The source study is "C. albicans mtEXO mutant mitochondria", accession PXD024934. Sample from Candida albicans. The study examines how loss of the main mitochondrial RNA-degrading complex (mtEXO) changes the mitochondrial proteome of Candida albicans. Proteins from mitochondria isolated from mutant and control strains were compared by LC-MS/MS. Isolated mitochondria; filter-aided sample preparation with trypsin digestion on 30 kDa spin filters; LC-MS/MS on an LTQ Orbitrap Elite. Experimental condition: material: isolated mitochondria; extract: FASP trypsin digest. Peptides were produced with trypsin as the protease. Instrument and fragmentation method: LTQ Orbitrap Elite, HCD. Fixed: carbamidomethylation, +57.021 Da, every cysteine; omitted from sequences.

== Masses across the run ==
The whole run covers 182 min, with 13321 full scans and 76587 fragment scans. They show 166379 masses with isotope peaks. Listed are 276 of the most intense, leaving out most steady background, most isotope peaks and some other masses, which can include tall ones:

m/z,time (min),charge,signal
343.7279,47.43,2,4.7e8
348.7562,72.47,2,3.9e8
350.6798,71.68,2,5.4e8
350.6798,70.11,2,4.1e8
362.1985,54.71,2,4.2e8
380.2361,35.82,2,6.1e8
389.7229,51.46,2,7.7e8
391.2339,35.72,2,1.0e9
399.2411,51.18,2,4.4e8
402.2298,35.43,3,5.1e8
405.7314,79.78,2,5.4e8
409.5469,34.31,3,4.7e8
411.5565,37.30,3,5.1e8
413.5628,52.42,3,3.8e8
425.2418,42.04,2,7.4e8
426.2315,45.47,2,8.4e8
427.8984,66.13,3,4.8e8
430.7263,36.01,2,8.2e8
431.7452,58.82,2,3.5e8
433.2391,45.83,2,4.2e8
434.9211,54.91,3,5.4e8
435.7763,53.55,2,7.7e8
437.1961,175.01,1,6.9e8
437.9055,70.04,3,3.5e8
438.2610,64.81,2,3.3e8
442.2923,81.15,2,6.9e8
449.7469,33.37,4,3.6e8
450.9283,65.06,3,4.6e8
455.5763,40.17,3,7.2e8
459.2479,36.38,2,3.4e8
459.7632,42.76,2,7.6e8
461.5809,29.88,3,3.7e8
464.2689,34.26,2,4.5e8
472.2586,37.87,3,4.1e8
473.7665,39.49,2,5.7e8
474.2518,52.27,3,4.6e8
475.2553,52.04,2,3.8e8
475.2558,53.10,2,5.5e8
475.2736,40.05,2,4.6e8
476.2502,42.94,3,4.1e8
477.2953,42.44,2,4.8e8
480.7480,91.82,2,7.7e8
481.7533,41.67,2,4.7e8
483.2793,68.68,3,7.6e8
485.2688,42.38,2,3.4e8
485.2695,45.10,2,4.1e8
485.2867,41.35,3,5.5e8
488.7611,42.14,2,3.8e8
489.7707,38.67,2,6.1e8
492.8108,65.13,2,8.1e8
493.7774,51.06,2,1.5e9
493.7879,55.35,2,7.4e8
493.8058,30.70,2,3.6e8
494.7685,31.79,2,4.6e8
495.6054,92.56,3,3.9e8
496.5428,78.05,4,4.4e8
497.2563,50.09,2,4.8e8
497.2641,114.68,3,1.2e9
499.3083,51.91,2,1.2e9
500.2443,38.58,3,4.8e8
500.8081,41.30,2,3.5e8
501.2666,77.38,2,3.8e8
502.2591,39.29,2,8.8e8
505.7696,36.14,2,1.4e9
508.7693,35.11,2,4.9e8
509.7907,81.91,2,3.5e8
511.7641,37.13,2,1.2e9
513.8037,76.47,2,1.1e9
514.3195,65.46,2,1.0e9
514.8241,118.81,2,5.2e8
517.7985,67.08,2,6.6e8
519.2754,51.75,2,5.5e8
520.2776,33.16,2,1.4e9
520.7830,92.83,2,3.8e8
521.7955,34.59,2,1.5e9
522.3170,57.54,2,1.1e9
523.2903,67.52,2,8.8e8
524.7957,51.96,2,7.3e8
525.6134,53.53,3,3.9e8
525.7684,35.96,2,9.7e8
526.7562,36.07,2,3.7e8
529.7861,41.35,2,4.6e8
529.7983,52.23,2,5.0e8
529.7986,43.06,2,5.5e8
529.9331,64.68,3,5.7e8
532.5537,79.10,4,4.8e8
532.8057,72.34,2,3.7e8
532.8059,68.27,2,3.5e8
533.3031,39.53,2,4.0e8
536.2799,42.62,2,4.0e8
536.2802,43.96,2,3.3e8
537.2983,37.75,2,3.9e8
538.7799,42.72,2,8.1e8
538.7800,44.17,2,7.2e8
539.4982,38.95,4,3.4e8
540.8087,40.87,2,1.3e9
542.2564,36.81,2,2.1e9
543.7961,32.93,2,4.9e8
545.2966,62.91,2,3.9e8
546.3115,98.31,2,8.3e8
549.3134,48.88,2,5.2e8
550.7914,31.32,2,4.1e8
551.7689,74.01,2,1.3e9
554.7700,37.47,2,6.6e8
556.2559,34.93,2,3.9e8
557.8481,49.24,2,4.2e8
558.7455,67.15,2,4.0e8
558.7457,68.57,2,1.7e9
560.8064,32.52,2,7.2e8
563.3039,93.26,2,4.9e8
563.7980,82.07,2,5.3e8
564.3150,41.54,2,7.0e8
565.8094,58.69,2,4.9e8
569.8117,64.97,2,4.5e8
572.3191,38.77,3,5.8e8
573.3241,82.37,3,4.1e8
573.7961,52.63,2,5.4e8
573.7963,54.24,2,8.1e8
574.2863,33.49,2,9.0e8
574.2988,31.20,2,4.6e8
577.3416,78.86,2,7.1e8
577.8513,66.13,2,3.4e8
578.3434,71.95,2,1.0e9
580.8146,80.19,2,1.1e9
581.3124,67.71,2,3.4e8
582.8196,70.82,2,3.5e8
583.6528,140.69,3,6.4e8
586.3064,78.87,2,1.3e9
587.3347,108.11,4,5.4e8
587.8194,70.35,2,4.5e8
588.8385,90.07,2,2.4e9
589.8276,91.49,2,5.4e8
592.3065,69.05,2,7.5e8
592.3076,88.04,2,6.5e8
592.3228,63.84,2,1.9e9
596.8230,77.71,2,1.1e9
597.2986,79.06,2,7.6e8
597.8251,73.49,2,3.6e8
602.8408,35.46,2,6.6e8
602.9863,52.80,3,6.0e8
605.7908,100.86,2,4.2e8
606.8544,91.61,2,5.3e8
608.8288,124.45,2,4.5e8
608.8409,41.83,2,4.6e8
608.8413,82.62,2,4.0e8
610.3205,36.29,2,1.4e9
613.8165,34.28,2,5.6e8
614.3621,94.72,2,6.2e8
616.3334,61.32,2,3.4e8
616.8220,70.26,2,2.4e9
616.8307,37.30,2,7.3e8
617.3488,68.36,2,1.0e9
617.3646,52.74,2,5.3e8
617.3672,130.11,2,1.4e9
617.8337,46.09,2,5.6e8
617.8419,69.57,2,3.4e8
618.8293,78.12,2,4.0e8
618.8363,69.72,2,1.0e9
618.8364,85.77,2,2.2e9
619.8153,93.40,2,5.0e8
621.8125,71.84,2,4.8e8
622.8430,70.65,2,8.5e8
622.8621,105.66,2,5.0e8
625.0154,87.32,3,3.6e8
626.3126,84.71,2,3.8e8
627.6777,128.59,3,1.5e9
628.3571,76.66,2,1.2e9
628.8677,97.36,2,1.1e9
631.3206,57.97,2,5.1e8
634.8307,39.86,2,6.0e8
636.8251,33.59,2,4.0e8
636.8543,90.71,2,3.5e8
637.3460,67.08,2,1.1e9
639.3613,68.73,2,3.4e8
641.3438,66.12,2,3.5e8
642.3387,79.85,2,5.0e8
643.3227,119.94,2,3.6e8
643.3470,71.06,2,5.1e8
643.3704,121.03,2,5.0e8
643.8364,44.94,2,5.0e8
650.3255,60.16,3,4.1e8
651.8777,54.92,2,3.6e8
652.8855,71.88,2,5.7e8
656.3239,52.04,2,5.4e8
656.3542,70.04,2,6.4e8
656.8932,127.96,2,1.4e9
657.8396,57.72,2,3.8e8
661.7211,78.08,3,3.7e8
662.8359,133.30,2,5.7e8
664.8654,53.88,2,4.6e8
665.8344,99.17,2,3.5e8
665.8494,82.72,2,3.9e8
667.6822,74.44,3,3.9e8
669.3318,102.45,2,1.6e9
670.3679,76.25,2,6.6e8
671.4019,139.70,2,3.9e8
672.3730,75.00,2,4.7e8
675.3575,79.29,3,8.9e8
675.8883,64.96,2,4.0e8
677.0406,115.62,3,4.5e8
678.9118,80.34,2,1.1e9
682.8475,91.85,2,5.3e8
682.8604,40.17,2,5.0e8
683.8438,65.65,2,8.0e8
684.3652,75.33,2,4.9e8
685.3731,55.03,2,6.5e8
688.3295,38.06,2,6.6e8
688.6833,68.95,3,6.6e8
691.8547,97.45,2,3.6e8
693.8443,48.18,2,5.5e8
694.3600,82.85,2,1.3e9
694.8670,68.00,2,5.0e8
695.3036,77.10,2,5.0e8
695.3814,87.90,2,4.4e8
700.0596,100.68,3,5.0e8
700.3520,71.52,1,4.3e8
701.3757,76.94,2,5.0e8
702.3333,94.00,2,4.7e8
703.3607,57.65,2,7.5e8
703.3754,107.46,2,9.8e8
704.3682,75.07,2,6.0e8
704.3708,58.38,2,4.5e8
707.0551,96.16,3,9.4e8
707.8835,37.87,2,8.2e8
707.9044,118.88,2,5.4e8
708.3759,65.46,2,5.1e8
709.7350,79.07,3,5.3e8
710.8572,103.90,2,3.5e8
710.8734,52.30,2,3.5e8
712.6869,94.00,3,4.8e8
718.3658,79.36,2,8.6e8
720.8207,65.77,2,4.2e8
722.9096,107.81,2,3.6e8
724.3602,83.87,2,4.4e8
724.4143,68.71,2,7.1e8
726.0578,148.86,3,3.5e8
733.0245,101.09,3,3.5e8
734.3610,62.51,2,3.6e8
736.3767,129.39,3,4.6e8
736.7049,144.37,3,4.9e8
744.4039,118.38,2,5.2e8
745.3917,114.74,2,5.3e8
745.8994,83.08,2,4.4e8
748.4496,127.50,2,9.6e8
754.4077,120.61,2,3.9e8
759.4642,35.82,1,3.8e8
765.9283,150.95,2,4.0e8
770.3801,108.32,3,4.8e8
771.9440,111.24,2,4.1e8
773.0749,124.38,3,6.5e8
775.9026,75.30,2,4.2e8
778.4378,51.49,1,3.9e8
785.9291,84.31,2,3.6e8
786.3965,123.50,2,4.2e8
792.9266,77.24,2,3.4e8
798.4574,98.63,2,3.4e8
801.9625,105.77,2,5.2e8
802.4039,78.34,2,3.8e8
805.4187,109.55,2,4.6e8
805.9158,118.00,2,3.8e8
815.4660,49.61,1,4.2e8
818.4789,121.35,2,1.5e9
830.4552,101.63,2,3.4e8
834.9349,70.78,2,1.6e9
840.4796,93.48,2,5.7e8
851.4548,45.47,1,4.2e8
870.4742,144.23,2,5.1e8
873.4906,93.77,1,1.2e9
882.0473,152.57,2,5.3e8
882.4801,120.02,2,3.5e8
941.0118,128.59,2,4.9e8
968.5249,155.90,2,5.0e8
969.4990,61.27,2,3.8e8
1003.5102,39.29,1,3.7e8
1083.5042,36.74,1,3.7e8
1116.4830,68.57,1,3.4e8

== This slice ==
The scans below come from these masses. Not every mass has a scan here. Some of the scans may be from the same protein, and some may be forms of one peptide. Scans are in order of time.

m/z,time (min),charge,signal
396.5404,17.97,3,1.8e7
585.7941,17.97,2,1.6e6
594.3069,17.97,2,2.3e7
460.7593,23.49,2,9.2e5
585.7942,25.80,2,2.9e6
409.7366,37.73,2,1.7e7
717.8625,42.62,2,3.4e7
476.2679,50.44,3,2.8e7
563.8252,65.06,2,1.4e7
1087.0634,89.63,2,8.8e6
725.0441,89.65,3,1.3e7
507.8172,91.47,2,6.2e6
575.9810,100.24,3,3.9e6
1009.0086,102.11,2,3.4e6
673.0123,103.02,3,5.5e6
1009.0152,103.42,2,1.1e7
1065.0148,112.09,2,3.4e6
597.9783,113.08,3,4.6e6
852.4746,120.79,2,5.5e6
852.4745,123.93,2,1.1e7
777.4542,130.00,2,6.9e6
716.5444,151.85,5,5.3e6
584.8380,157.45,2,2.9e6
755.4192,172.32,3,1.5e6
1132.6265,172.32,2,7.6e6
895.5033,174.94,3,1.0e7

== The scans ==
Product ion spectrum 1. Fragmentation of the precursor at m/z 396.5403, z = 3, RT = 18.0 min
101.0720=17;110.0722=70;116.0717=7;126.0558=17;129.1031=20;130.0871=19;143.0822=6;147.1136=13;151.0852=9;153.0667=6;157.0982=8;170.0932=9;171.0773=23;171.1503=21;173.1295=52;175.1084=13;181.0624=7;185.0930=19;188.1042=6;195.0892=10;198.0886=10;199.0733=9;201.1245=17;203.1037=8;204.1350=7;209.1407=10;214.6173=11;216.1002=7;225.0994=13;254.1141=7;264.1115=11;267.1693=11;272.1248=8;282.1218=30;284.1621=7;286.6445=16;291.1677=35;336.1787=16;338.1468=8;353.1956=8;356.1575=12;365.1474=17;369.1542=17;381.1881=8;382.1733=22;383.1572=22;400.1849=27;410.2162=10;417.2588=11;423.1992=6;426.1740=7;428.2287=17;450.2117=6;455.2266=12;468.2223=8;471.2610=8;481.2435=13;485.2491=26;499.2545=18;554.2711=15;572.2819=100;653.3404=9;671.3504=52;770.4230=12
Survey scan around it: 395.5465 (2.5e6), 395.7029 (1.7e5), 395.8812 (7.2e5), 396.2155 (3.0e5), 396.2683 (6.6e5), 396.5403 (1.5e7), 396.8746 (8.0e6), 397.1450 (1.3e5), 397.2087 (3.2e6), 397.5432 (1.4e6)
Assigned peaks:
147.1136 → y1+
204.1350 → y2+
291.1677 → y3+
428.2287 → y4+
214.6173 → y4++
485.2491 → y5+
572.2819 → y6+
286.6445 → y6++
671.3504 → y7+
336.1787 → y7++
770.4230 → y8+
216.1002 → b2+
129.1031 → y1-H2O+
130.0871 → y1-NH3+
410.2162 → y4-H2O+
468.2223 → y5-NH3+
554.2711 → y6-H2O+
653.3404 → y7-H2O+
198.0886 → b2-H2O+
199.0733 → b2-NH3+
400.1849 → b4-H2O+
499.2545 → b5-H2O+
101.0720 → a1+
188.1042 → a2+
173.1295 → internal TV-CO
175.1084 → internal TT-CO
185.0930 → internal TT-H2O
195.0892 → internal GH
201.1245 → internal TV
203.1037 → internal TT
225.0994 → internal HS
264.1115 → internal SGH-H2O
282.1218 → internal SGH
369.1542 → internal SGHS
381.1881 → internal VSGH
110.0722 → imm. H
Shortlist:
* QSTTVVSGHSGK (confidence 99%)
Source protein: NADH:ubiquinone reductase (non-electrogenic) (NDE1, Q5AEC9)

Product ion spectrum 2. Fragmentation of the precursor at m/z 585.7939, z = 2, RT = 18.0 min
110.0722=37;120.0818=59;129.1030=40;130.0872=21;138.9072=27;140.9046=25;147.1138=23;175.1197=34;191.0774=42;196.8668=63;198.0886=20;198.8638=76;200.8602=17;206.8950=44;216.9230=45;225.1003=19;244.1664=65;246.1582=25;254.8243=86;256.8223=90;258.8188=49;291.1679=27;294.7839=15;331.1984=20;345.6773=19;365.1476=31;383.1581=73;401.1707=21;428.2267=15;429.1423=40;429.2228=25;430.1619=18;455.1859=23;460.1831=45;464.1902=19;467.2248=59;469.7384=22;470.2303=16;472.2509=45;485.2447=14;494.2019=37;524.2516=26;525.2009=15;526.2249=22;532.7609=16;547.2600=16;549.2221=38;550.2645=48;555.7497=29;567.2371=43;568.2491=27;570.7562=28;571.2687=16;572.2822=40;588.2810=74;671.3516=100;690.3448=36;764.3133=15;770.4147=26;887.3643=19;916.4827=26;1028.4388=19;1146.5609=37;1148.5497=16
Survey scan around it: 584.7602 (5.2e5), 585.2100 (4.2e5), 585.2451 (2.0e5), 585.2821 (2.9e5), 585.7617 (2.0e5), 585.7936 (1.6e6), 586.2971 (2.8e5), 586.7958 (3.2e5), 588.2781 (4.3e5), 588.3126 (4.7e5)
Compared with scan 1, this peptide measures about 17.03 Da lighter. Shared peaks include scan 1's y1+, y3+, y4+, y5+, y6+, y7+ and y8+.
Assigned peaks:
147.1138 → y1+
291.1679 → y3+
428.2267 → y4+
485.2447 → y5+
572.2822 → y6+
671.3516 → y7+
770.4147 → y8+
401.1707 → b4+
129.1030 → y1-H2O+
130.0872 → y1-NH3+
383.1581 → b4-H2O+
110.0722 → imm. H
Shortlist:
* [-17.0265]-QSTTVVSGHSGK (confidence 99%)
Source protein: NADH:ubiquinone reductase (non-electrogenic) (NDE1, Q5AEC9)

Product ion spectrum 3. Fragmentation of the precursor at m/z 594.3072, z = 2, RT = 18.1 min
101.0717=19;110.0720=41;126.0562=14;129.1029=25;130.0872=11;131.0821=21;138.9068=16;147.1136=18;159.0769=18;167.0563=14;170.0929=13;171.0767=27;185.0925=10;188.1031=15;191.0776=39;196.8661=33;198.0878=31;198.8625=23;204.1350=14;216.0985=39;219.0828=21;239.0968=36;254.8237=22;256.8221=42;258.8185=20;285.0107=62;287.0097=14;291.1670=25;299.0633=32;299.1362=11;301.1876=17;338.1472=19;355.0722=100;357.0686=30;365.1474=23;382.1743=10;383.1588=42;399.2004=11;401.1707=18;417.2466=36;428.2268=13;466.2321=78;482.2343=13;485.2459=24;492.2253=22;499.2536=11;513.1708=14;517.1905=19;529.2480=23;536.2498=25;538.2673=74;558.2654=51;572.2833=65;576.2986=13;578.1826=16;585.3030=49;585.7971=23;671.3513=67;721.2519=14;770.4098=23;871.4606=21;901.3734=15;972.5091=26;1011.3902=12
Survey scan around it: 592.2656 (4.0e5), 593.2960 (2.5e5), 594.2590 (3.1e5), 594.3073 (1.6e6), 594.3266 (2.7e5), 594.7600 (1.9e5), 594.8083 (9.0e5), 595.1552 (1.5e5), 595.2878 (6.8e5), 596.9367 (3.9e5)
Same neutral mass as scan 1, at another charge and at about the same time. Recurring here: that scan's y1+, y2+, y3+, y4+, y5+, y6+, y7+ and y8+.
Assigned peaks:
147.1136 → y1+
204.1350 → y2+
291.1670 → y3+
428.2268 → y4+
485.2459 → y5+
572.2833 → y6+
671.3513 → y7+
770.4098 → y8+
871.4606 → y9+
972.5091 → y10+
216.0985 → b2+
129.1029 → y1-H2O+
130.0872 → y1-NH3+
198.0878 → b2-H2O+
299.1362 → b3-H2O+
401.1707 → b4-NH3+
499.2536 → b5-H2O+
101.0717 → a1+
188.1031 → a2+
585.3030 → precursor-H2O++
585.7971 → precursor-NH3++
110.0720 → imm. H
Shortlist:
* QSTTVVSGHSGK (confidence 99%)
Source protein: NADH:ubiquinone reductase (non-electrogenic) (NDE1, Q5AEC9)

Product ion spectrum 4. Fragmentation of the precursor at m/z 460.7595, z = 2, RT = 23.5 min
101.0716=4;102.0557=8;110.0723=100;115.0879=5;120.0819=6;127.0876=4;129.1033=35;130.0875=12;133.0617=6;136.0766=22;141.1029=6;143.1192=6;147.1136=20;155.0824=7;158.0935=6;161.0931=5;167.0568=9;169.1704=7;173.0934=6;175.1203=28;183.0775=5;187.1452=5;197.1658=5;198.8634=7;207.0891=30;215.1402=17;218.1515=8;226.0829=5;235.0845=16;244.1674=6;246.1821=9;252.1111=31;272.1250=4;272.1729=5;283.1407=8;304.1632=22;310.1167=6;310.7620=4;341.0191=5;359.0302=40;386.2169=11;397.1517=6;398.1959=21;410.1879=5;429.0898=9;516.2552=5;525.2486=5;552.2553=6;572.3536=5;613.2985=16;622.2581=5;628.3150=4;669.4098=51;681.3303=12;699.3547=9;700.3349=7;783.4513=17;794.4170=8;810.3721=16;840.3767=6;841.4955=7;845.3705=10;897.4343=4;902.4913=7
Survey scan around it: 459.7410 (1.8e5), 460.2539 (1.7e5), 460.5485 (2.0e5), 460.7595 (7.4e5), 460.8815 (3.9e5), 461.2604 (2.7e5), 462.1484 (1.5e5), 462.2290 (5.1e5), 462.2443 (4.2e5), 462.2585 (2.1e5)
Assigned peaks:
175.1203 → y1+
572.3536 → y5+
669.4098 → y6+
783.4513 → y7+
252.1111 → b2+
158.0935 → y1-NH3+
235.0845 → b2-NH3+
283.1407 → internal PGQ
101.0716 → imm. Q
110.0723 → imm. H
Shortlist:
* HNPGQVLR (confidence 95%)
Source protein: Programmed cell death protein 2 C-terminal domain-containing protein (CAALFM_C702930CA, Q5A5B2)

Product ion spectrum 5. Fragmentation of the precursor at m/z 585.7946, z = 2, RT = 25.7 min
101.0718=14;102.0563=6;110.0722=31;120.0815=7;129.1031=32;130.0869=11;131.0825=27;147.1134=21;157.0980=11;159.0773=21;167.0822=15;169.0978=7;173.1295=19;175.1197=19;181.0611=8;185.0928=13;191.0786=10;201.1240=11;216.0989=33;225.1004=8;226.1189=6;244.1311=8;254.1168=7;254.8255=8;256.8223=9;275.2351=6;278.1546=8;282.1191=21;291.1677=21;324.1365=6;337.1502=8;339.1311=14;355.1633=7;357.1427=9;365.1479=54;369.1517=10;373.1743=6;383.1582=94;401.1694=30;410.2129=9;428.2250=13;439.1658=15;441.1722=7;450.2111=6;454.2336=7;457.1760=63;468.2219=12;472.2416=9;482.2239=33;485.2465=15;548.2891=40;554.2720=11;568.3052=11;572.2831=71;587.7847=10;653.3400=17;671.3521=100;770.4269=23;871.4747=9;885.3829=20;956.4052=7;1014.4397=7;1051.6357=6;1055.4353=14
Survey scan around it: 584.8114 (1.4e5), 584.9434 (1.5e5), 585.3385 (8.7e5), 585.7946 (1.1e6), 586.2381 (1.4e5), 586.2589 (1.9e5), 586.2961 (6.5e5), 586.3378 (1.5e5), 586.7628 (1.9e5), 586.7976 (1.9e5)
Same precursor as scan 2, but 8 min later. Shared peaks include scan 2's b4+, y1+, y3+, y4+, y5+, y6+, y7+ and y8+.
Assigned peaks:
147.1134 → y1+
291.1677 → y3+
428.2250 → y4+
485.2465 → y5+
572.2831 → y6+
671.3521 → y7+
770.4269 → y8+
871.4747 → y9+
401.1694 → b4+
129.1031 → y1-H2O+
130.0869 → y1-NH3+
410.2129 → y4-H2O+
468.2219 → y5-NH3+
554.2720 → y6-H2O+
653.3400 → y7-H2O+
181.0611 → b2-H2O+
383.1582 → b4-H2O+
482.2239 → b5-H2O+
373.1743 → a4+
173.1295 → internal TV-CO
201.1240 → internal TV
225.1004 → internal HS
226.1189 → internal VSG-H2O
244.1311 → internal VSG
282.1191 → internal SGH
369.1517 → internal SGHS
101.0718 → imm. Q
110.0722 → imm. H
Shortlist:
* [-17.0265]-QSTTVVSGHSGK (confidence 99%)
Source protein: NADH:ubiquinone reductase (non-electrogenic) (NDE1, Q5AEC9)

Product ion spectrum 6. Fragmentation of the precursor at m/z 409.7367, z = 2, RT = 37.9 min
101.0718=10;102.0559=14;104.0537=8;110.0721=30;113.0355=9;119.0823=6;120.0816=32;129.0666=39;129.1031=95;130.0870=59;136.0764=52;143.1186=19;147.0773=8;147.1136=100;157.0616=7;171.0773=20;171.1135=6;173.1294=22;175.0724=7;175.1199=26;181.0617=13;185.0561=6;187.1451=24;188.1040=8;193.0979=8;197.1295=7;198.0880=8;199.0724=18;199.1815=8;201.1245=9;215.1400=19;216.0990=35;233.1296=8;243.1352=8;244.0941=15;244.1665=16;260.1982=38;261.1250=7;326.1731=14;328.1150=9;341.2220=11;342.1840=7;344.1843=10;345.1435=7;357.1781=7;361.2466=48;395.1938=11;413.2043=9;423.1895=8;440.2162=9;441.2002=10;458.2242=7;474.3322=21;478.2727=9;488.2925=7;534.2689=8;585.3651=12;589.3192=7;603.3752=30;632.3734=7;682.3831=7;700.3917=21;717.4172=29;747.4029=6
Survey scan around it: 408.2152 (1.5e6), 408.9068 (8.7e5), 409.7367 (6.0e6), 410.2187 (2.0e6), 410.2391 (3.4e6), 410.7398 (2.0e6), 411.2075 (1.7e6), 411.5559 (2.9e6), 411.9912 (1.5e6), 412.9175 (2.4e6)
Assigned peaks:
147.1136 → y1+
260.1982 → y2+
361.2466 → y3+
474.3322 → y4+
603.3752 → y5+
717.4172 → y6+
216.0990 → b2+
345.1435 → b3+
458.2242 → b4+
129.1031 → y1-H2O+
130.0870 → y1-NH3+
585.3651 → y5-H2O+
700.3917 → y6-NH3+
198.0880 → b2-H2O+
199.0724 → b2-NH3+
328.1150 → b3-NH3+
440.2162 → b4-H2O+
441.2002 → b4-NH3+
188.1040 → a2+
187.1451 → internal LT-CO
197.1295 → internal LT-H2O
215.1400 → internal LT
243.1352 → internal EL
244.0941 → internal NE
326.1731 → internal ELT-H2O
344.1843 → internal ELT
357.1781 → internal NEL
102.0559 → imm. E
Shortlist:
* TNELTLK (confidence 80%)
* TNELTIK (confidence 15%)
Source protein: NADH:ubiquinone reductase (non-electrogenic) (NDE1, Q5AEC9)

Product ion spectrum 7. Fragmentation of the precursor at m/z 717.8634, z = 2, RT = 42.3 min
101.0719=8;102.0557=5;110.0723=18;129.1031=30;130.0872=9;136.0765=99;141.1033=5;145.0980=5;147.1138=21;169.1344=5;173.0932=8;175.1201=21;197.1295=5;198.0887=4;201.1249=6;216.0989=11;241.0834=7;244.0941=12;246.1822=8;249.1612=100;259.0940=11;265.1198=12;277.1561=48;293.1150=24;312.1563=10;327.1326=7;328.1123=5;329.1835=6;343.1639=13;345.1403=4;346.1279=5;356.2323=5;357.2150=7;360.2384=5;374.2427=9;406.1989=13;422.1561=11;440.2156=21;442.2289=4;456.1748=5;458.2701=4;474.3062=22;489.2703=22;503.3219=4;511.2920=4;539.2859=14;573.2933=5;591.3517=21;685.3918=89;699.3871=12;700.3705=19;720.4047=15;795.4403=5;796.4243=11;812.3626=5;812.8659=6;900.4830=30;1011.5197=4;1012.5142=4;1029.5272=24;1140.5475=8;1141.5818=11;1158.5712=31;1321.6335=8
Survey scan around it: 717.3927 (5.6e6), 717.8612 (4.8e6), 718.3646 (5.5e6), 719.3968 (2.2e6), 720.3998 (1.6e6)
Assigned peaks:
147.1138 → y1+
246.1822 → y2+
374.2427 → y3+
489.2703 → y4+
685.3918 → y6+
900.4830 → y8+
1029.5272 → y9+
1158.5712 → y10+
1321.6335 → y11+
277.1561 → b2+
406.1989 → b3+
129.1031 → y1-H2O+
130.0872 → y1-NH3+
356.2323 → y3-H2O+
357.2150 → y3-NH3+
795.4403 → y7-H2O+
796.4243 → y7-NH3+
442.2289 → y8-NH3++
1011.5197 → y9-H2O+
249.1612 → a2+
169.1344 → internal PV-CO
197.1295 → internal PV
198.0887 → internal SQ-H2O
216.0989 → internal SQ
241.0834 → internal EE-H2O
244.0941 → internal DQ
259.0940 → internal EE
265.1198 → internal YE-CO
293.1150 → internal YE
312.1563 → internal PVD
327.1326 → internal ESQ-H2O
343.1639 → internal VDQ
345.1403 → internal ESQ
346.1279 → internal EES
422.1561 → internal YEE
440.2156 → internal QPVD
539.2859 → internal PVDQV
101.0719 → imm. Q
102.0557 → imm. E
136.0765 → imm. Y
1012.5142 → y9-H2O+ isotope
Shortlist:
* IYEESQPVDQVK (confidence 99%)
Source protein: NADH:ubiquinone reductase (non-electrogenic) (NDE1, Q5AEC9)

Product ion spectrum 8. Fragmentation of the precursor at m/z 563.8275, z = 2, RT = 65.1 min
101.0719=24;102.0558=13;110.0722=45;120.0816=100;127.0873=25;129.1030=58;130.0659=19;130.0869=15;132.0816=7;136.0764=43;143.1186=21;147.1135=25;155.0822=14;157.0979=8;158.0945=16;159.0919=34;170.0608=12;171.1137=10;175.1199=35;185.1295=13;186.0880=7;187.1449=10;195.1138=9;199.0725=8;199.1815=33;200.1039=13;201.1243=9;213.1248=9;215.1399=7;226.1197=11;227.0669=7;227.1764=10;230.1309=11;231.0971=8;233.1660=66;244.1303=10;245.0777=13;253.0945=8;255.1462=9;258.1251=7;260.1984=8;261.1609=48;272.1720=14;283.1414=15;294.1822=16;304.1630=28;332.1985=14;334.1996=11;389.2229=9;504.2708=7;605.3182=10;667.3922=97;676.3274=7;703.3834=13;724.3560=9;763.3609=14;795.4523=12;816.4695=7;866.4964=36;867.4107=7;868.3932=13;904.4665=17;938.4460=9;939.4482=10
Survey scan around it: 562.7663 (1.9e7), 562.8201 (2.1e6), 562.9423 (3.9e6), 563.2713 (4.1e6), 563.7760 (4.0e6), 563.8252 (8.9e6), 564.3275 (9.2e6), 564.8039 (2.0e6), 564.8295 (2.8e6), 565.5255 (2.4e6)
Assigned peaks:
175.1199 → y1+
272.1720 → y2+
667.3922 → y6+
334.1996 → y6++
795.4523 → y7+
866.4964 → y8+
261.1609 → b2+
332.1985 → b3+
158.0945 → y1-NH3+
255.1462 → y2-NH3+
233.1660 → a2+
283.1414 → internal PAN
101.0719 → imm. Q
120.0816 → imm. F
Shortlist:
* FLAQPANIPR (confidence 98%)
Source protein: Programmed cell death protein 2 C-terminal domain-containing protein (CAALFM_C702930CA, Q5A5B2)

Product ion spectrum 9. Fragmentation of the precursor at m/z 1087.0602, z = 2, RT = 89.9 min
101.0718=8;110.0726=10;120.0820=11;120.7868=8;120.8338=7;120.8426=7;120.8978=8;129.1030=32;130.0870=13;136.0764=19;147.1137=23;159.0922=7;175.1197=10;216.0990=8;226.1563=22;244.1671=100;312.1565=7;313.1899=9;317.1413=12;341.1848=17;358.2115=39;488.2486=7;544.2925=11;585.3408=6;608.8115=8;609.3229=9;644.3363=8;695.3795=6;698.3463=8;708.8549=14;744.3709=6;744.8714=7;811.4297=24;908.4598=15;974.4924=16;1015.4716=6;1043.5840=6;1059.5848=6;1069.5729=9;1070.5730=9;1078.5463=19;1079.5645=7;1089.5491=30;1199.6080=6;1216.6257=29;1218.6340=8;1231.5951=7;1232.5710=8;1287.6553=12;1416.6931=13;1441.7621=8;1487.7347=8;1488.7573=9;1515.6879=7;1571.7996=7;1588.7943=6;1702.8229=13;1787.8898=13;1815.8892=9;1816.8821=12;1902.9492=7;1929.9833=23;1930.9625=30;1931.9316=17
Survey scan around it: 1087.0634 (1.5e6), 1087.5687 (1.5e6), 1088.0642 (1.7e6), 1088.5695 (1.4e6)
Assigned peaks:
147.1137 → y1+
244.1671 → y2+
358.2115 → y3+
585.3408 → y5+
317.1413 → b2+
698.3463 → b6+
811.4297 → b7+
974.4924 → b8+
544.2925 → b9++
1216.6257 → b10+
608.8115 → b10++
1287.6553 → b11+
644.3363 → b11++
1416.6931 → b12+
708.8549 → b12++
1487.7347 → b13+
744.3709 → b13++
1588.7943 → b14+
1702.8229 → b15+
1815.8892 → b16+
908.4598 → b16++
1929.9833 → b17+
129.1030 → y1-H2O+
130.0870 → y1-NH3+
226.1563 → y2-H2O+
341.1848 → y3-NH3+
1069.5729 → b9-H2O+
1199.6080 → b10-NH3+
1078.5463 → precursor-NH3++
216.0990 → internal TN
101.0718 → imm. Q
136.0764 → imm. Y
744.8714 → b13++ isotope
1070.5730 → b9-H2O+ isotope
1816.8821 → b16+ isotope
Shortlist:
* RCPGQVIYLEAEATNINPK (confidence 99%)
Source protein: NADH:ubiquinone reductase (non-electrogenic) (NDE1, Q5AEC9)

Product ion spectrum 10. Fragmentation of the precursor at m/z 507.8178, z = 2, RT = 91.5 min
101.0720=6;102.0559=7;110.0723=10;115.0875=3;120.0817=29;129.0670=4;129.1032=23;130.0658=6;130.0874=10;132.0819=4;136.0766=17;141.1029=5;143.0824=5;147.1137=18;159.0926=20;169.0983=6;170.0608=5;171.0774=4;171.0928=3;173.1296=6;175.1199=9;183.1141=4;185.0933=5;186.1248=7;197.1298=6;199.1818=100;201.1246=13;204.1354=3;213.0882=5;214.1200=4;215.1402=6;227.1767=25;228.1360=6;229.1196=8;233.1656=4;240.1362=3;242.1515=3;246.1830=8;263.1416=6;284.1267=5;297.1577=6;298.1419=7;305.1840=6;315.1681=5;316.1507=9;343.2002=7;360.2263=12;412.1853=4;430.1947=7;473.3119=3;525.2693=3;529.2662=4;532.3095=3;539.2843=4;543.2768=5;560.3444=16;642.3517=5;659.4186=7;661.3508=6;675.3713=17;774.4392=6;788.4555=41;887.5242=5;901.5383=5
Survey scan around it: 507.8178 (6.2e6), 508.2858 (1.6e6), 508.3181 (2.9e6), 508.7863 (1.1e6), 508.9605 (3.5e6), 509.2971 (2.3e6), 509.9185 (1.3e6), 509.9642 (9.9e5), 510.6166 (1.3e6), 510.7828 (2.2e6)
Assigned peaks:
147.1137 → y1+
246.1830 → y2+
360.2263 → y3+
473.3119 → y4+
560.3444 → y5+
675.3713 → y6+
788.4555 → y7+
901.5383 → y8+
227.1767 → b2+
129.1032 → y1-H2O+
130.0874 → y1-NH3+
343.2002 → y3-NH3+
199.1818 → a2+
173.1296 → internal SL-CO
183.1141 → internal SL-H2O
186.1248 → internal NV-CO
201.1246 → internal SL
214.1200 → internal NV
228.1360 → internal LN
229.1196 → internal LD
297.1577 → internal SLN-H2O
298.1419 → internal LDS-H2O
315.1681 → internal SLN
316.1507 → internal LDS
430.1947 → internal DSLN
Shortlist:
* LILDSLNVK (confidence 99%)
Source protein: Homoserine O-acetyltransferase (MET2, Q5A948)

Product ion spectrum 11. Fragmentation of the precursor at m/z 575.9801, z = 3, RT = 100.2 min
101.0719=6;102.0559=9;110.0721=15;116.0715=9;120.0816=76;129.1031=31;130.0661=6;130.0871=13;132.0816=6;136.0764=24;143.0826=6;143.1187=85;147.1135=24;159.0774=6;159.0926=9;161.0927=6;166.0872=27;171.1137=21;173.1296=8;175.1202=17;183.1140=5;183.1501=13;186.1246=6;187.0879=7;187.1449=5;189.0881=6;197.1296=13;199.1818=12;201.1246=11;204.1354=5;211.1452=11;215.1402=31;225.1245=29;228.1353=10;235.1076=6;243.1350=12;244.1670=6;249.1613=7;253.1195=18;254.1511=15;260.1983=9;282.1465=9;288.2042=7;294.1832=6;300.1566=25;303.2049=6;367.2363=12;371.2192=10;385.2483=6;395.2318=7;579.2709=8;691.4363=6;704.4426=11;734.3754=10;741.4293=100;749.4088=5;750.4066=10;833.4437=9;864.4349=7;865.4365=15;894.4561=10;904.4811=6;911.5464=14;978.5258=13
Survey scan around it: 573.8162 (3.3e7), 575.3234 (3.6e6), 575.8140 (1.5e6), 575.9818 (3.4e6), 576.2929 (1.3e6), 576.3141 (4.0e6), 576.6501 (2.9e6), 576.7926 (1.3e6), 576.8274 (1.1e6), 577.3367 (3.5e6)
Assigned peaks:
147.1135 → y1+
294.1832 → y2+
395.2318 → y3+
704.4426 → y6+
189.0881 → b2+
129.1031 → y1-H2O+
130.0871 → y1-NH3+
161.0927 → a2+
120.0816 → imm. F
136.0764 → imm. Y
Shortlist:
* STGKPYGPSFPLVTFK (confidence 80%)
Source protein: Homoserine O-acetyltransferase (MET2, Q5A948), if the peptide is right

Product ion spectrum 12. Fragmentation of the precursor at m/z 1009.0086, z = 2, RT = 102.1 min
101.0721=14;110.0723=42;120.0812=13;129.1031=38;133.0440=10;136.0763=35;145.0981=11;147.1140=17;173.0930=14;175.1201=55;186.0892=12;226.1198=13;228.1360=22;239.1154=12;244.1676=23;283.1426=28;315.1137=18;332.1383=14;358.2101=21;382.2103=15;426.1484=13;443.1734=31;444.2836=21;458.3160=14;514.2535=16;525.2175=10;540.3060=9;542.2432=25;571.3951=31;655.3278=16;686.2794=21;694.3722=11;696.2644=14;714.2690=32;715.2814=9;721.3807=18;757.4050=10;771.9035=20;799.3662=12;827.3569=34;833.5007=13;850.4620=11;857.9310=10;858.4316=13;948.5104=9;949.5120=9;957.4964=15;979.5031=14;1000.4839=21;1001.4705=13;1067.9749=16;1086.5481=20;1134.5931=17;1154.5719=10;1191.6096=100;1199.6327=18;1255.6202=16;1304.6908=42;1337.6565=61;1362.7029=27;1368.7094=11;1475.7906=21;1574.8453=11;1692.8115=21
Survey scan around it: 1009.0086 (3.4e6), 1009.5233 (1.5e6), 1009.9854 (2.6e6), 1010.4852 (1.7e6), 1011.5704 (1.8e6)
Compared with scan 9, the neutral mass is about 156.10 Da lighter. Recurring here: scan 9's y1+, y2+ and y3+. Shifted by that mass: that scan's b6+ to 542.2432 (b5+ here), b7+ to 655.3278 (b6+ here).
Assigned peaks:
147.1140 → y1+
244.1676 → y2+
358.2101 → y3+
957.4964 → y9+
1086.5481 → y10+
1199.6327 → y11+
1362.7029 → y12+
1475.7906 → y13+
1574.8453 → y14+
315.1137 → b3+
443.1734 → b4+
542.2432 → b5+
655.3278 → b6+
129.1031 → y1-H2O+
426.1484 → b4-NH3+
525.2175 → b5-NH3+
133.0440 → a1+
283.1426 → internal PGQ
382.2103 → internal PGQV
101.0721 → imm. Q
136.0763 → imm. Y
Shortlist:
* CPGQVIYLEAEATNINPK (confidence 99%)
Source protein: NADH:ubiquinone reductase (non-electrogenic) (NDE1, Q5AEC9)

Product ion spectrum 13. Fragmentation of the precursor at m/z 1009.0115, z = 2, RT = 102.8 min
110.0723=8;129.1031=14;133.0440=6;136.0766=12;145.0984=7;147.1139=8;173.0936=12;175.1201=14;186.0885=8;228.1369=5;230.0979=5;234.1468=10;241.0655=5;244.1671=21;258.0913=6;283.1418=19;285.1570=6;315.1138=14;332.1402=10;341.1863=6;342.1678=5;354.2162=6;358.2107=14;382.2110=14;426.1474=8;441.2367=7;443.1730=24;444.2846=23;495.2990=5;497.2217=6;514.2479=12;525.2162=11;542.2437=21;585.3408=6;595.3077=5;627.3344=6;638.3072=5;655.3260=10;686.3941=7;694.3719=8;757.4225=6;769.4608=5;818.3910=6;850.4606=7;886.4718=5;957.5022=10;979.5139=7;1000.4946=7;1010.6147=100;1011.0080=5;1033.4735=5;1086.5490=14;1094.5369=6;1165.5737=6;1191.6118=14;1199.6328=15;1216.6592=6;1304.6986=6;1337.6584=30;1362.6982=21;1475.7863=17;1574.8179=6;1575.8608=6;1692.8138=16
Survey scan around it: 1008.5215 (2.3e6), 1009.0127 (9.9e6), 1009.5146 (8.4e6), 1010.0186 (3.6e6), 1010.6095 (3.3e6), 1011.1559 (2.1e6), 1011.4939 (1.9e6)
Same precursor as scan 12. Recurring here: scan 12's y1+, y2+, y3+, y9+, y10+, y11+, y12+ and y13+.
Assigned peaks:
147.1139 → y1+
244.1671 → y2+
358.2107 → y3+
585.3408 → y5+
686.3941 → y6+
757.4225 → y7+
886.4718 → y8+
957.5022 → y9+
1086.5490 → y10+
1199.6328 → y11+
1362.6982 → y12+
1475.7863 → y13+
258.0913 → b2+
315.1138 → b3+
443.1730 → b4+
542.2437 → b5+
655.3260 → b6+
818.3910 → b7+
129.1031 → y1-H2O+
341.1863 → y3-NH3+
426.1474 → b4-NH3+
525.2162 → b5-NH3+
638.3072 → b6-NH3+
133.0440 → a1+
230.0979 → a2+
514.2479 → a5+
627.3344 → a6+
1000.4946 → precursor-NH3++
145.0984 → internal AT-CO
173.0936 → internal AT
186.0885 → internal GQ
228.1369 → internal QV
283.1418 → internal PGQ
285.1570 → internal GQV
382.2110 → internal PGQV
495.2990 → internal PGQVI
136.0766 → imm. Y
Shortlist:
* CPGQVIYLEAEATNINPK (confidence 99%)
Source protein: NADH:ubiquinone reductase (non-electrogenic) (NDE1, Q5AEC9)

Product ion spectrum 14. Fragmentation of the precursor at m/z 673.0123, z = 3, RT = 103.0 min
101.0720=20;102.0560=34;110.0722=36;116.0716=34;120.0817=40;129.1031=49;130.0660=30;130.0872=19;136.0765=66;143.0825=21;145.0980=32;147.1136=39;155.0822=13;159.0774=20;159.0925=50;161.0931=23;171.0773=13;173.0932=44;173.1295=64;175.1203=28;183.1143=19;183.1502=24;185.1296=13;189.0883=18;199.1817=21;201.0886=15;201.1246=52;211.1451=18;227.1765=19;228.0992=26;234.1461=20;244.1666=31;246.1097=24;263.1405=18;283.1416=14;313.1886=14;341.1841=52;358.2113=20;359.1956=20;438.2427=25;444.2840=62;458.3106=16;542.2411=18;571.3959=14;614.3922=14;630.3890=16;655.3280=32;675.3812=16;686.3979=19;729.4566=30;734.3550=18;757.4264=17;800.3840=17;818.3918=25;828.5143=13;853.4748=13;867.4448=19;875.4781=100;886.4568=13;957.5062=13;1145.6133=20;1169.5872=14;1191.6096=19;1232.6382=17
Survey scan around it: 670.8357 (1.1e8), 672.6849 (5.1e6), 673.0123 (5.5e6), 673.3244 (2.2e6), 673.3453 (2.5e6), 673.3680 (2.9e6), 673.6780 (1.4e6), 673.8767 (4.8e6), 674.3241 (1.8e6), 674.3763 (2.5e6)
The same neutral mass as scan 13, at another charge and at about the same time. The peaks in common include scan 13's b5+, b6+, b7+, y1+, y2+, y3+, y7+ and y9+.
Assigned peaks:
147.1136 → y1+
244.1666 → y2+
358.2113 → y3+
757.4264 → y7+
957.5062 → y9+
542.2411 → b5+
655.3280 → b6+
818.3918 → b7+
129.1031 → y1-H2O+
130.0872 → y1-NH3+
341.1841 → y3-NH3+
800.3840 → b7-H2O+
283.1416 → internal PGQ
101.0720 → imm. Q
102.0560 → imm. E
136.0765 → imm. Y
Shortlist:
* CPGQVIYLEAEATNINPK (confidence 99%)
Source protein: NADH:ubiquinone reductase (non-electrogenic) (NDE1, Q5AEC9)
Likely also present: LSSDDVVEQIIK, 2+, precursor 673.37. Ions: b2+ 201.1246, y5+ 630.3890, y6+ 729.4566, y10+ 1145.6133, y11+ 1232.6382

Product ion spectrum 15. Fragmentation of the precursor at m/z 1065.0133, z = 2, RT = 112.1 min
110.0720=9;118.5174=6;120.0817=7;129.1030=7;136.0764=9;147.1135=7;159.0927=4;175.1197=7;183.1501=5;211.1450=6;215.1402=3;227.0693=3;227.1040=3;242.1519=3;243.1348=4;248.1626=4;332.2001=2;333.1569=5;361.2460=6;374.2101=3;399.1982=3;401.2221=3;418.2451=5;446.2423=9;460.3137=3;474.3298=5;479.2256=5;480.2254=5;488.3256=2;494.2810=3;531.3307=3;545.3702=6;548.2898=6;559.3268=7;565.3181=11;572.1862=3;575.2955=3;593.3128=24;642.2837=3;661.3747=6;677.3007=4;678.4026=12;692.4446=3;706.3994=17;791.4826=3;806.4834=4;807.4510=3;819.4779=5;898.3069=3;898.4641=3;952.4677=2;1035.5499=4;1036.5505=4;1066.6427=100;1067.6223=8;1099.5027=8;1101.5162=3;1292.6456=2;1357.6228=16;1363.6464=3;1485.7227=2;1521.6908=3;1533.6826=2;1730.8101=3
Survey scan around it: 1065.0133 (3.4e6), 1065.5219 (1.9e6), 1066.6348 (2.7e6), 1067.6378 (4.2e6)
Assigned peaks:
147.1135 → y1+
460.3137 → y4+
1357.6228 → y11+
1730.8101 → y14+
399.1982 → b4+
1099.5027 → b10+
129.1030 → y1-H2O+
479.2256 → b5-NH3+
136.0764 → imm. Y
Shortlist:
* VANNPLYPDDEDYYLSIK (confidence 90%)
Source protein: Ubc15p (UBC15, Q5A5R2)

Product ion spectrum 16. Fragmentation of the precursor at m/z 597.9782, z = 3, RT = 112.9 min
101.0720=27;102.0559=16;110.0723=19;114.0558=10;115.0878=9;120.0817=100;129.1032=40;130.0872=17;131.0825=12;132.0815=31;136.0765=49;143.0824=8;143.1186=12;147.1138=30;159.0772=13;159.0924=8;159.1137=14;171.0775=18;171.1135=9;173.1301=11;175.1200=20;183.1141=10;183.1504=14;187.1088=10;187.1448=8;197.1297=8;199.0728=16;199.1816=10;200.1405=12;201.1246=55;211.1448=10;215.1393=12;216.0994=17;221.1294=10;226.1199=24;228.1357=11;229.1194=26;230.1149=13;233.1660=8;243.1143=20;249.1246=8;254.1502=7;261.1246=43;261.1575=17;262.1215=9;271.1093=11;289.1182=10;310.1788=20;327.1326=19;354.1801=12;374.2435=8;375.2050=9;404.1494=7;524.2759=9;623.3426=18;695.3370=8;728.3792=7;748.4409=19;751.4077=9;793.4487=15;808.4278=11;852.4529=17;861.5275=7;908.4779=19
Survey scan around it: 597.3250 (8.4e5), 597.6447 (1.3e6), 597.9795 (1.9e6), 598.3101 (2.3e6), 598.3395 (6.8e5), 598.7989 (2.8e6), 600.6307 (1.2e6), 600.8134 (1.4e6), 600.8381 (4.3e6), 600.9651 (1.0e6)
Assigned peaks: none
Shortlist: none found

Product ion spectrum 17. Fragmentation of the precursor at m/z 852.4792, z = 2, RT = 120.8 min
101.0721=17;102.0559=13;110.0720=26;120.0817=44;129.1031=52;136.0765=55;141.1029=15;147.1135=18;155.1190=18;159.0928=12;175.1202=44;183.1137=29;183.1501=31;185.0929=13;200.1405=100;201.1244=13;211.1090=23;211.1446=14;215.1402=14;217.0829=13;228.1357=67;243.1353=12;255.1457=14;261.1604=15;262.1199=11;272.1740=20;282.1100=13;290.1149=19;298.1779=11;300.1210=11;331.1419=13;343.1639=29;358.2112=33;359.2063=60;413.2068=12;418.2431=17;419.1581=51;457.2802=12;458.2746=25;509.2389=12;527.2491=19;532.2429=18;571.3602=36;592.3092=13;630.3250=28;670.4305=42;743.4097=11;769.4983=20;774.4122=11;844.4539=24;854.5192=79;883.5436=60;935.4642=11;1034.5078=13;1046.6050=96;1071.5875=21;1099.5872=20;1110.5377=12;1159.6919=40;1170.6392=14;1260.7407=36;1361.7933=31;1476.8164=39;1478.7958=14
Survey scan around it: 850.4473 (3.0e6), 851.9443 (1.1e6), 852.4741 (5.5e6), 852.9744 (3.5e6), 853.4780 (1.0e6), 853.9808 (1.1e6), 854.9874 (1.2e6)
Assigned peaks:
175.1202 → y1+
272.1740 → y2+
359.2063 → y3+
458.2746 → y4+
571.3602 → y5+
670.4305 → y6+
769.4983 → y7+
883.5436 → y8+
1046.6050 → y9+
1159.6919 → y10+
1260.7407 → y11+
1361.7933 → y12+
1476.8164 → y13+
228.1357 → b2+
343.1639 → b3+
255.1457 → y2-NH3+
211.1090 → b2-NH3+
527.2491 → b5-H2O+
200.1405 → a2+
185.0929 → internal SP
215.1402 → internal TL
217.0829 → internal DT
136.0765 → imm. Y
Shortlist:
* NLDTTLYNVVIVSPR (confidence 90%)
Source protein: NADH:ubiquinone reductase (non-electrogenic) (NDE1, Q5AEC9)

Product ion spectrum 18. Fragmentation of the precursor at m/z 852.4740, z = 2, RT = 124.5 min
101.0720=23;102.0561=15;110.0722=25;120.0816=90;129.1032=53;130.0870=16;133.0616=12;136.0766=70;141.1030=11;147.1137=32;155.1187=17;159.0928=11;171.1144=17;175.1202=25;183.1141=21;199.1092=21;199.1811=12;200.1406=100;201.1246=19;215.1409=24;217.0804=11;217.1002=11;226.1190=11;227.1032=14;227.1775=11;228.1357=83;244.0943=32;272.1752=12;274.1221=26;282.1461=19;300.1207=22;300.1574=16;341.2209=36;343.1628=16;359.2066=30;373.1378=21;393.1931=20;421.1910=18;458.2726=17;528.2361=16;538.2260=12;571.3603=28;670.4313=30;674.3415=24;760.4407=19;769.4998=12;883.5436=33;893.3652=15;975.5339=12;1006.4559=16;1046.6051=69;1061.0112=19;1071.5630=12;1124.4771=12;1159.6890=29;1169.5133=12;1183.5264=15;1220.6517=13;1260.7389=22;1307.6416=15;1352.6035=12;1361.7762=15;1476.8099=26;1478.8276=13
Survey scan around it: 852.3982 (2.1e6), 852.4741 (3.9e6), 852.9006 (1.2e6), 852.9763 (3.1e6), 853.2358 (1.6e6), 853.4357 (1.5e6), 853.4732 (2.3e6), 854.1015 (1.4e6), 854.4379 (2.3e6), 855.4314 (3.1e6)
Same precursor as scan 17, but 4 min later. Shared peaks include that scan's y6+, y7+, y8+, y9+, y10+, y11+, y12+ and y13+.
Assigned peaks:
175.1202 → y1+
272.1752 → y2+
359.2066 → y3+
458.2726 → y4+
571.3603 → y5+
670.4313 → y6+
769.4998 → y7+
883.5436 → y8+
1046.6051 → y9+
1159.6890 → y10+
1260.7389 → y11+
1361.7762 → y12+
1476.8099 → y13+
228.1357 → b2+
343.1628 → b3+
528.2361 → b5-NH3+
200.1406 → a2+
215.1409 → internal TL
136.0766 → imm. Y
Shortlist:
* NLDTTLYNVVIVSPR (confidence 99%)
Source protein: NADH:ubiquinone reductase (non-electrogenic) (NDE1, Q5AEC9)

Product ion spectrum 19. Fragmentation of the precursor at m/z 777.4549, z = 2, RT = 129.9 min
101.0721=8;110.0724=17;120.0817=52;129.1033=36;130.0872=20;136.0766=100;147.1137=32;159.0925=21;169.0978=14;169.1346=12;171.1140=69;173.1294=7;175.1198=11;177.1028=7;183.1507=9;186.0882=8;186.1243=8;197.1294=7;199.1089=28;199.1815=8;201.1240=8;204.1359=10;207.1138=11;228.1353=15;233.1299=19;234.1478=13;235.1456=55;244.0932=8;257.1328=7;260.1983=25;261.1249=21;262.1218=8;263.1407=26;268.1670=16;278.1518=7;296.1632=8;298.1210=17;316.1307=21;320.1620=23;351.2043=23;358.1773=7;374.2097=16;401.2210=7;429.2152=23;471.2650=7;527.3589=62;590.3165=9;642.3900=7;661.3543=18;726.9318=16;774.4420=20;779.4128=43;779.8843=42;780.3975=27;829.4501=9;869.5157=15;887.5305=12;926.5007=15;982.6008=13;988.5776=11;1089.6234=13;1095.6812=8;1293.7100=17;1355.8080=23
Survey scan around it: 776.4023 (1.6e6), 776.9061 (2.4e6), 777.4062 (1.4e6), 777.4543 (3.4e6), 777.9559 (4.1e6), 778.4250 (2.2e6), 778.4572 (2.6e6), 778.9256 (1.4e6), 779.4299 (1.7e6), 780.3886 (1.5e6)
Assigned peaks:
147.1137 → y1+
260.1983 → y2+
527.3589 → y5+
642.3900 → y6+
869.5157 → y8+
982.6008 → y9+
1095.6812 → y10+
1355.8080 → y12+
726.9318 → y13++
199.1089 → b2+
296.1632 → b3+
129.1033 → y1-H2O+
130.0872 → y1-NH3+
278.1518 → b3-H2O+
171.1140 → a2+
268.1670 → a3+
358.1773 → internal PPY
374.2097 → internal PYL
471.2650 → internal PPYL
136.0766 → imm. Y
Shortlist:
* TPPYLINLDPAVLK (confidence 99%)
Source protein: GPN-loop GTPase (CAALFM_C702460CA, A0A1D8PR52)
Likely also present: VYGFTTLLANEISK, 2+, precursor 778.43. Ions: y2+ 234.1478, b2+ 263.1407, b3+ 320.1620, y5+ 590.3165, y6+ 661.3543, y7+ 774.4420, y8+ 887.5305, y9+ 988.5776, y10+ 1089.6234, y12+ 1293.7100

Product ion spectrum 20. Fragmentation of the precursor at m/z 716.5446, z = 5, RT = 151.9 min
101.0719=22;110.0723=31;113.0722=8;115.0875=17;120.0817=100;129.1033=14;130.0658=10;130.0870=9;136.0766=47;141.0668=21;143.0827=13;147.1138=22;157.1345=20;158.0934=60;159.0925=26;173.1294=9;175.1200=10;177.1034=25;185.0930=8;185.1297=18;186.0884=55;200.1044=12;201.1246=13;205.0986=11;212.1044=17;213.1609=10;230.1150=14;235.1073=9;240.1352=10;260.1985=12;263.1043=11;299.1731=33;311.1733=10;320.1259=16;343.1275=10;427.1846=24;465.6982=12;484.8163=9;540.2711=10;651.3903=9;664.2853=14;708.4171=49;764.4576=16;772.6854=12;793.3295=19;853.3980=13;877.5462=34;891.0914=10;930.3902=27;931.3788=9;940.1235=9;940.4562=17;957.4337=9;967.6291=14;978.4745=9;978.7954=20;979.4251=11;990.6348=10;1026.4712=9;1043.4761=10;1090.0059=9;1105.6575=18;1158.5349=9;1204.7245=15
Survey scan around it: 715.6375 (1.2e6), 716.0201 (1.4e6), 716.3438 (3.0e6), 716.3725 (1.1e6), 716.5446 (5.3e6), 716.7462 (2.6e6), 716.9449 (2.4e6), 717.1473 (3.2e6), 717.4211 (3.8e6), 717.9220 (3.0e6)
Assigned peaks: none
Shortlist: no confident match

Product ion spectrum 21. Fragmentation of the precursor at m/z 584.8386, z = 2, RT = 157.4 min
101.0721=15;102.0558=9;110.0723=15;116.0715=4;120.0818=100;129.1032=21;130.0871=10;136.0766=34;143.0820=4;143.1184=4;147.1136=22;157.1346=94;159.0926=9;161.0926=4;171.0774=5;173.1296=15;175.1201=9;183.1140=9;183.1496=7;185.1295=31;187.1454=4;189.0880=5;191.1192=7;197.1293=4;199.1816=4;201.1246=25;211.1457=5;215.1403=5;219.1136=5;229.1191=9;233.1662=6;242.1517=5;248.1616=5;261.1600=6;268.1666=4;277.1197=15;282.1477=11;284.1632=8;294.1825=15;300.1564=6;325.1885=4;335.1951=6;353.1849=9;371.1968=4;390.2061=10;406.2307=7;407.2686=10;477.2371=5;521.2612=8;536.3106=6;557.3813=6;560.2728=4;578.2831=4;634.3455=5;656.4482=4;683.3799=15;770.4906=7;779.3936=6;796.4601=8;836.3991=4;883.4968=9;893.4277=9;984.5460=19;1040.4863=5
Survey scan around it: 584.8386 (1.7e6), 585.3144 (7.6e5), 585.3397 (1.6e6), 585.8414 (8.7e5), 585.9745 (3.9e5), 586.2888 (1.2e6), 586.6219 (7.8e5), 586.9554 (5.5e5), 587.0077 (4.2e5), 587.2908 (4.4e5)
Assigned peaks:
147.1136 → y1+
294.1825 → y2+
407.2686 → y3+
536.3106 → y4+
683.3799 → y5+
796.4601 → y6+
883.4968 → y7+
984.5460 → y8+
185.1295 → b2+
129.1032 → y1-H2O+
130.0871 → y1-NH3+
268.1666 → b3-H2O+
157.1346 → a2+
161.0926 → internal TS-CO
171.0774 → internal TS-H2O
173.1296 → internal SI-CO
183.1140 → internal SI-H2O
187.1454 → internal IT-CO
189.0880 → internal TS
197.1293 → internal IT-H2O
201.1246 → internal SI
215.1403 → internal IT
233.1662 → internal IF-CO
261.1600 → internal IF
277.1197 → internal FE
390.2061 → internal IFE
477.2371 → internal SIFE
102.0558 → imm. E
120.0818 → imm. F
Shortlist:
* AITSIFELFK (confidence 99%)
Source protein: Mismatch repair ATPase (MSH2, Q5A102)

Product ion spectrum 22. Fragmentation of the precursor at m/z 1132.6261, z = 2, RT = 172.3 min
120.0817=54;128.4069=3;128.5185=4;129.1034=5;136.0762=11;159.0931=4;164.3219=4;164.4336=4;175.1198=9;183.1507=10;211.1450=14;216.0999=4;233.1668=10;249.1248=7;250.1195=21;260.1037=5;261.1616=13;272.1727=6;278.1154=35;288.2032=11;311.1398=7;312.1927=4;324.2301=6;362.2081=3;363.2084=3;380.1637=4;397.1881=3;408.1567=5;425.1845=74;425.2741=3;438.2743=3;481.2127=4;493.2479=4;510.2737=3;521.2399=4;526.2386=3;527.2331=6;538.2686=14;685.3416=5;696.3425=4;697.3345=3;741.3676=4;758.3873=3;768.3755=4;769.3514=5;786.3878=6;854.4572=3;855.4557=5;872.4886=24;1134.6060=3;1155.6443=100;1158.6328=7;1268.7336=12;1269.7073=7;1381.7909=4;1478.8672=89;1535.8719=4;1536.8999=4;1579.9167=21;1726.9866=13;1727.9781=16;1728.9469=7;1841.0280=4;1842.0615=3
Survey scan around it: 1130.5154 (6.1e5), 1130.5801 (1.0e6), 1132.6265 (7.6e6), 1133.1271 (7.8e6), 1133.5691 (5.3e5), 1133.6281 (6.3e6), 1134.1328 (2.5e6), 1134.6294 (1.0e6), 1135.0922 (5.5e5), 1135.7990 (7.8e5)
Assigned peaks:
175.1198 → y1+
288.2032 → y2+
872.4886 → y8+
1155.6443 → y11+
1268.7336 → y12+
1478.8672 → y14+
1579.9167 → y15+
1726.9866 → y16+
278.1154 → b2+
425.1845 → b3+
538.2686 → b4+
685.3416 → b5+
786.3878 → b6+
855.4557 → y8-NH3+
260.1037 → b2-H2O+
408.1567 → b3-NH3+
521.2399 → b4-NH3+
768.3755 → b6-H2O+
250.1195 → a2+
397.1881 → a3+
510.2737 → a4+
758.3873 → a6+
183.1507 → internal PL-CO
211.1450 → internal PL
233.1668 → internal FL-CO
249.1248 → internal FT
261.1616 → internal FL
311.1398 → internal YF
312.1927 → internal TPL
324.2301 → internal PLL
362.2081 → internal LFT
120.0817 → imm. F
136.0762 → imm. Y
1727.9781 → y16+ isotope
Shortlist:
* NYFLFTPLLPSVPTGTVELR (confidence 99%)
Source protein: NADH:ubiquinone reductase (non-electrogenic) (NDE1, Q5AEC9)

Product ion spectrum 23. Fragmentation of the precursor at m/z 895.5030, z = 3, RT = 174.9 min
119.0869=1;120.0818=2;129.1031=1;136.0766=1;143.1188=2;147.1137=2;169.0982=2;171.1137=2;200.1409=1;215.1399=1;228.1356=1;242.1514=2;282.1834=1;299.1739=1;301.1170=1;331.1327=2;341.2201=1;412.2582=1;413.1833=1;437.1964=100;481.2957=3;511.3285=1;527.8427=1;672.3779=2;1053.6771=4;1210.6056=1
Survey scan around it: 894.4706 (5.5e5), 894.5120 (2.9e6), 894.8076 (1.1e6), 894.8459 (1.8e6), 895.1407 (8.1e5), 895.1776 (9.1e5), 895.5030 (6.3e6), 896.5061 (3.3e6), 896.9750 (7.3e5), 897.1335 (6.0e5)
Assigned peaks: none
Shortlist: not identified

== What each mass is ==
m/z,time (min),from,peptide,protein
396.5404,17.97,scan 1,QSTTVVSGHSGK,NDE1
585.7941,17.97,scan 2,[-17.0265]-QSTTVVSGHSGK,NDE1
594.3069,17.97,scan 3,QSTTVVSGHSGK,NDE1
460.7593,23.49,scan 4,HNPGQVLR,Programmed cell death protein 2 C-terminal domain-containing protein (Q5A5B2)
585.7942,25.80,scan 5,[-17.0265]-QSTTVVSGHSGK,NDE1
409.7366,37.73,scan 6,TNELTLK (I or L uncertain),NDE1
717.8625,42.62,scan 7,IYEESQPVDQVK,NDE1
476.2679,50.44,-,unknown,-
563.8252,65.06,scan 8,FLAQPANIPR,Programmed cell death protein 2 C-terminal domain-containing protein (Q5A5B2)
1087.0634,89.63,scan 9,RCPGQVIYLEAEATNINPK,NDE1
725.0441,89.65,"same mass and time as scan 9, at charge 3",RCPGQVIYLEAEATNINPK,NDE1
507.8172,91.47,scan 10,LILDSLNVK,MET2
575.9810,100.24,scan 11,STGKPYGPSFPLVTFK (uncertain),"MET2, if the peptide is right"
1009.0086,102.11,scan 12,CPGQVIYLEAEATNINPK,NDE1
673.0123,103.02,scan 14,CPGQVIYLEAEATNINPK,NDE1
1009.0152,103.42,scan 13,CPGQVIYLEAEATNINPK,NDE1
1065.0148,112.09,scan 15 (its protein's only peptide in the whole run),VANNPLYPDDEDYYLSIK,UBC15 (rests on one peptide)
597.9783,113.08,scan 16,unknown,-
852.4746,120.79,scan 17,NLDTTLYNVVIVSPR,NDE1
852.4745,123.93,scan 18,NLDTTLYNVVIVSPR,NDE1
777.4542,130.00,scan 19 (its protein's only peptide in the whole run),TPPYLINLDPAVLK,GPN-loop GTPase (A0A1D8PR52) (rests on one peptide)
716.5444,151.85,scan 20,unknown,-
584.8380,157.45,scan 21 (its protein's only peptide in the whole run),AITSIFELFK,MSH2 (rests on one peptide)
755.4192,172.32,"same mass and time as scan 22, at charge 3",NYFLFTPLLPSVPTGTVELR,NDE1
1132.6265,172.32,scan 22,NYFLFTPLLPSVPTGTVELR,NDE1
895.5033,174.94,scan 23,unknown,-

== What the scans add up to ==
- Scans 1, 2, 3, 5, 6, 7, 9, 12, 13, 14, 17, 18 and 22: 7 peptides of NADH:ubiquinone reductase (non-electrogenic) (NDE1, Q5AEC9). These scans cover residues 77-88, 117-151 and 163-200 of its 574 residues.
- Scans 4 and 8: 2 peptides of Programmed cell death protein 2 C-terminal domain-containing protein (CAALFM_C702930CA, Q5A5B2). These scans cover residues 317-324 and 344-353 of its 434 residues.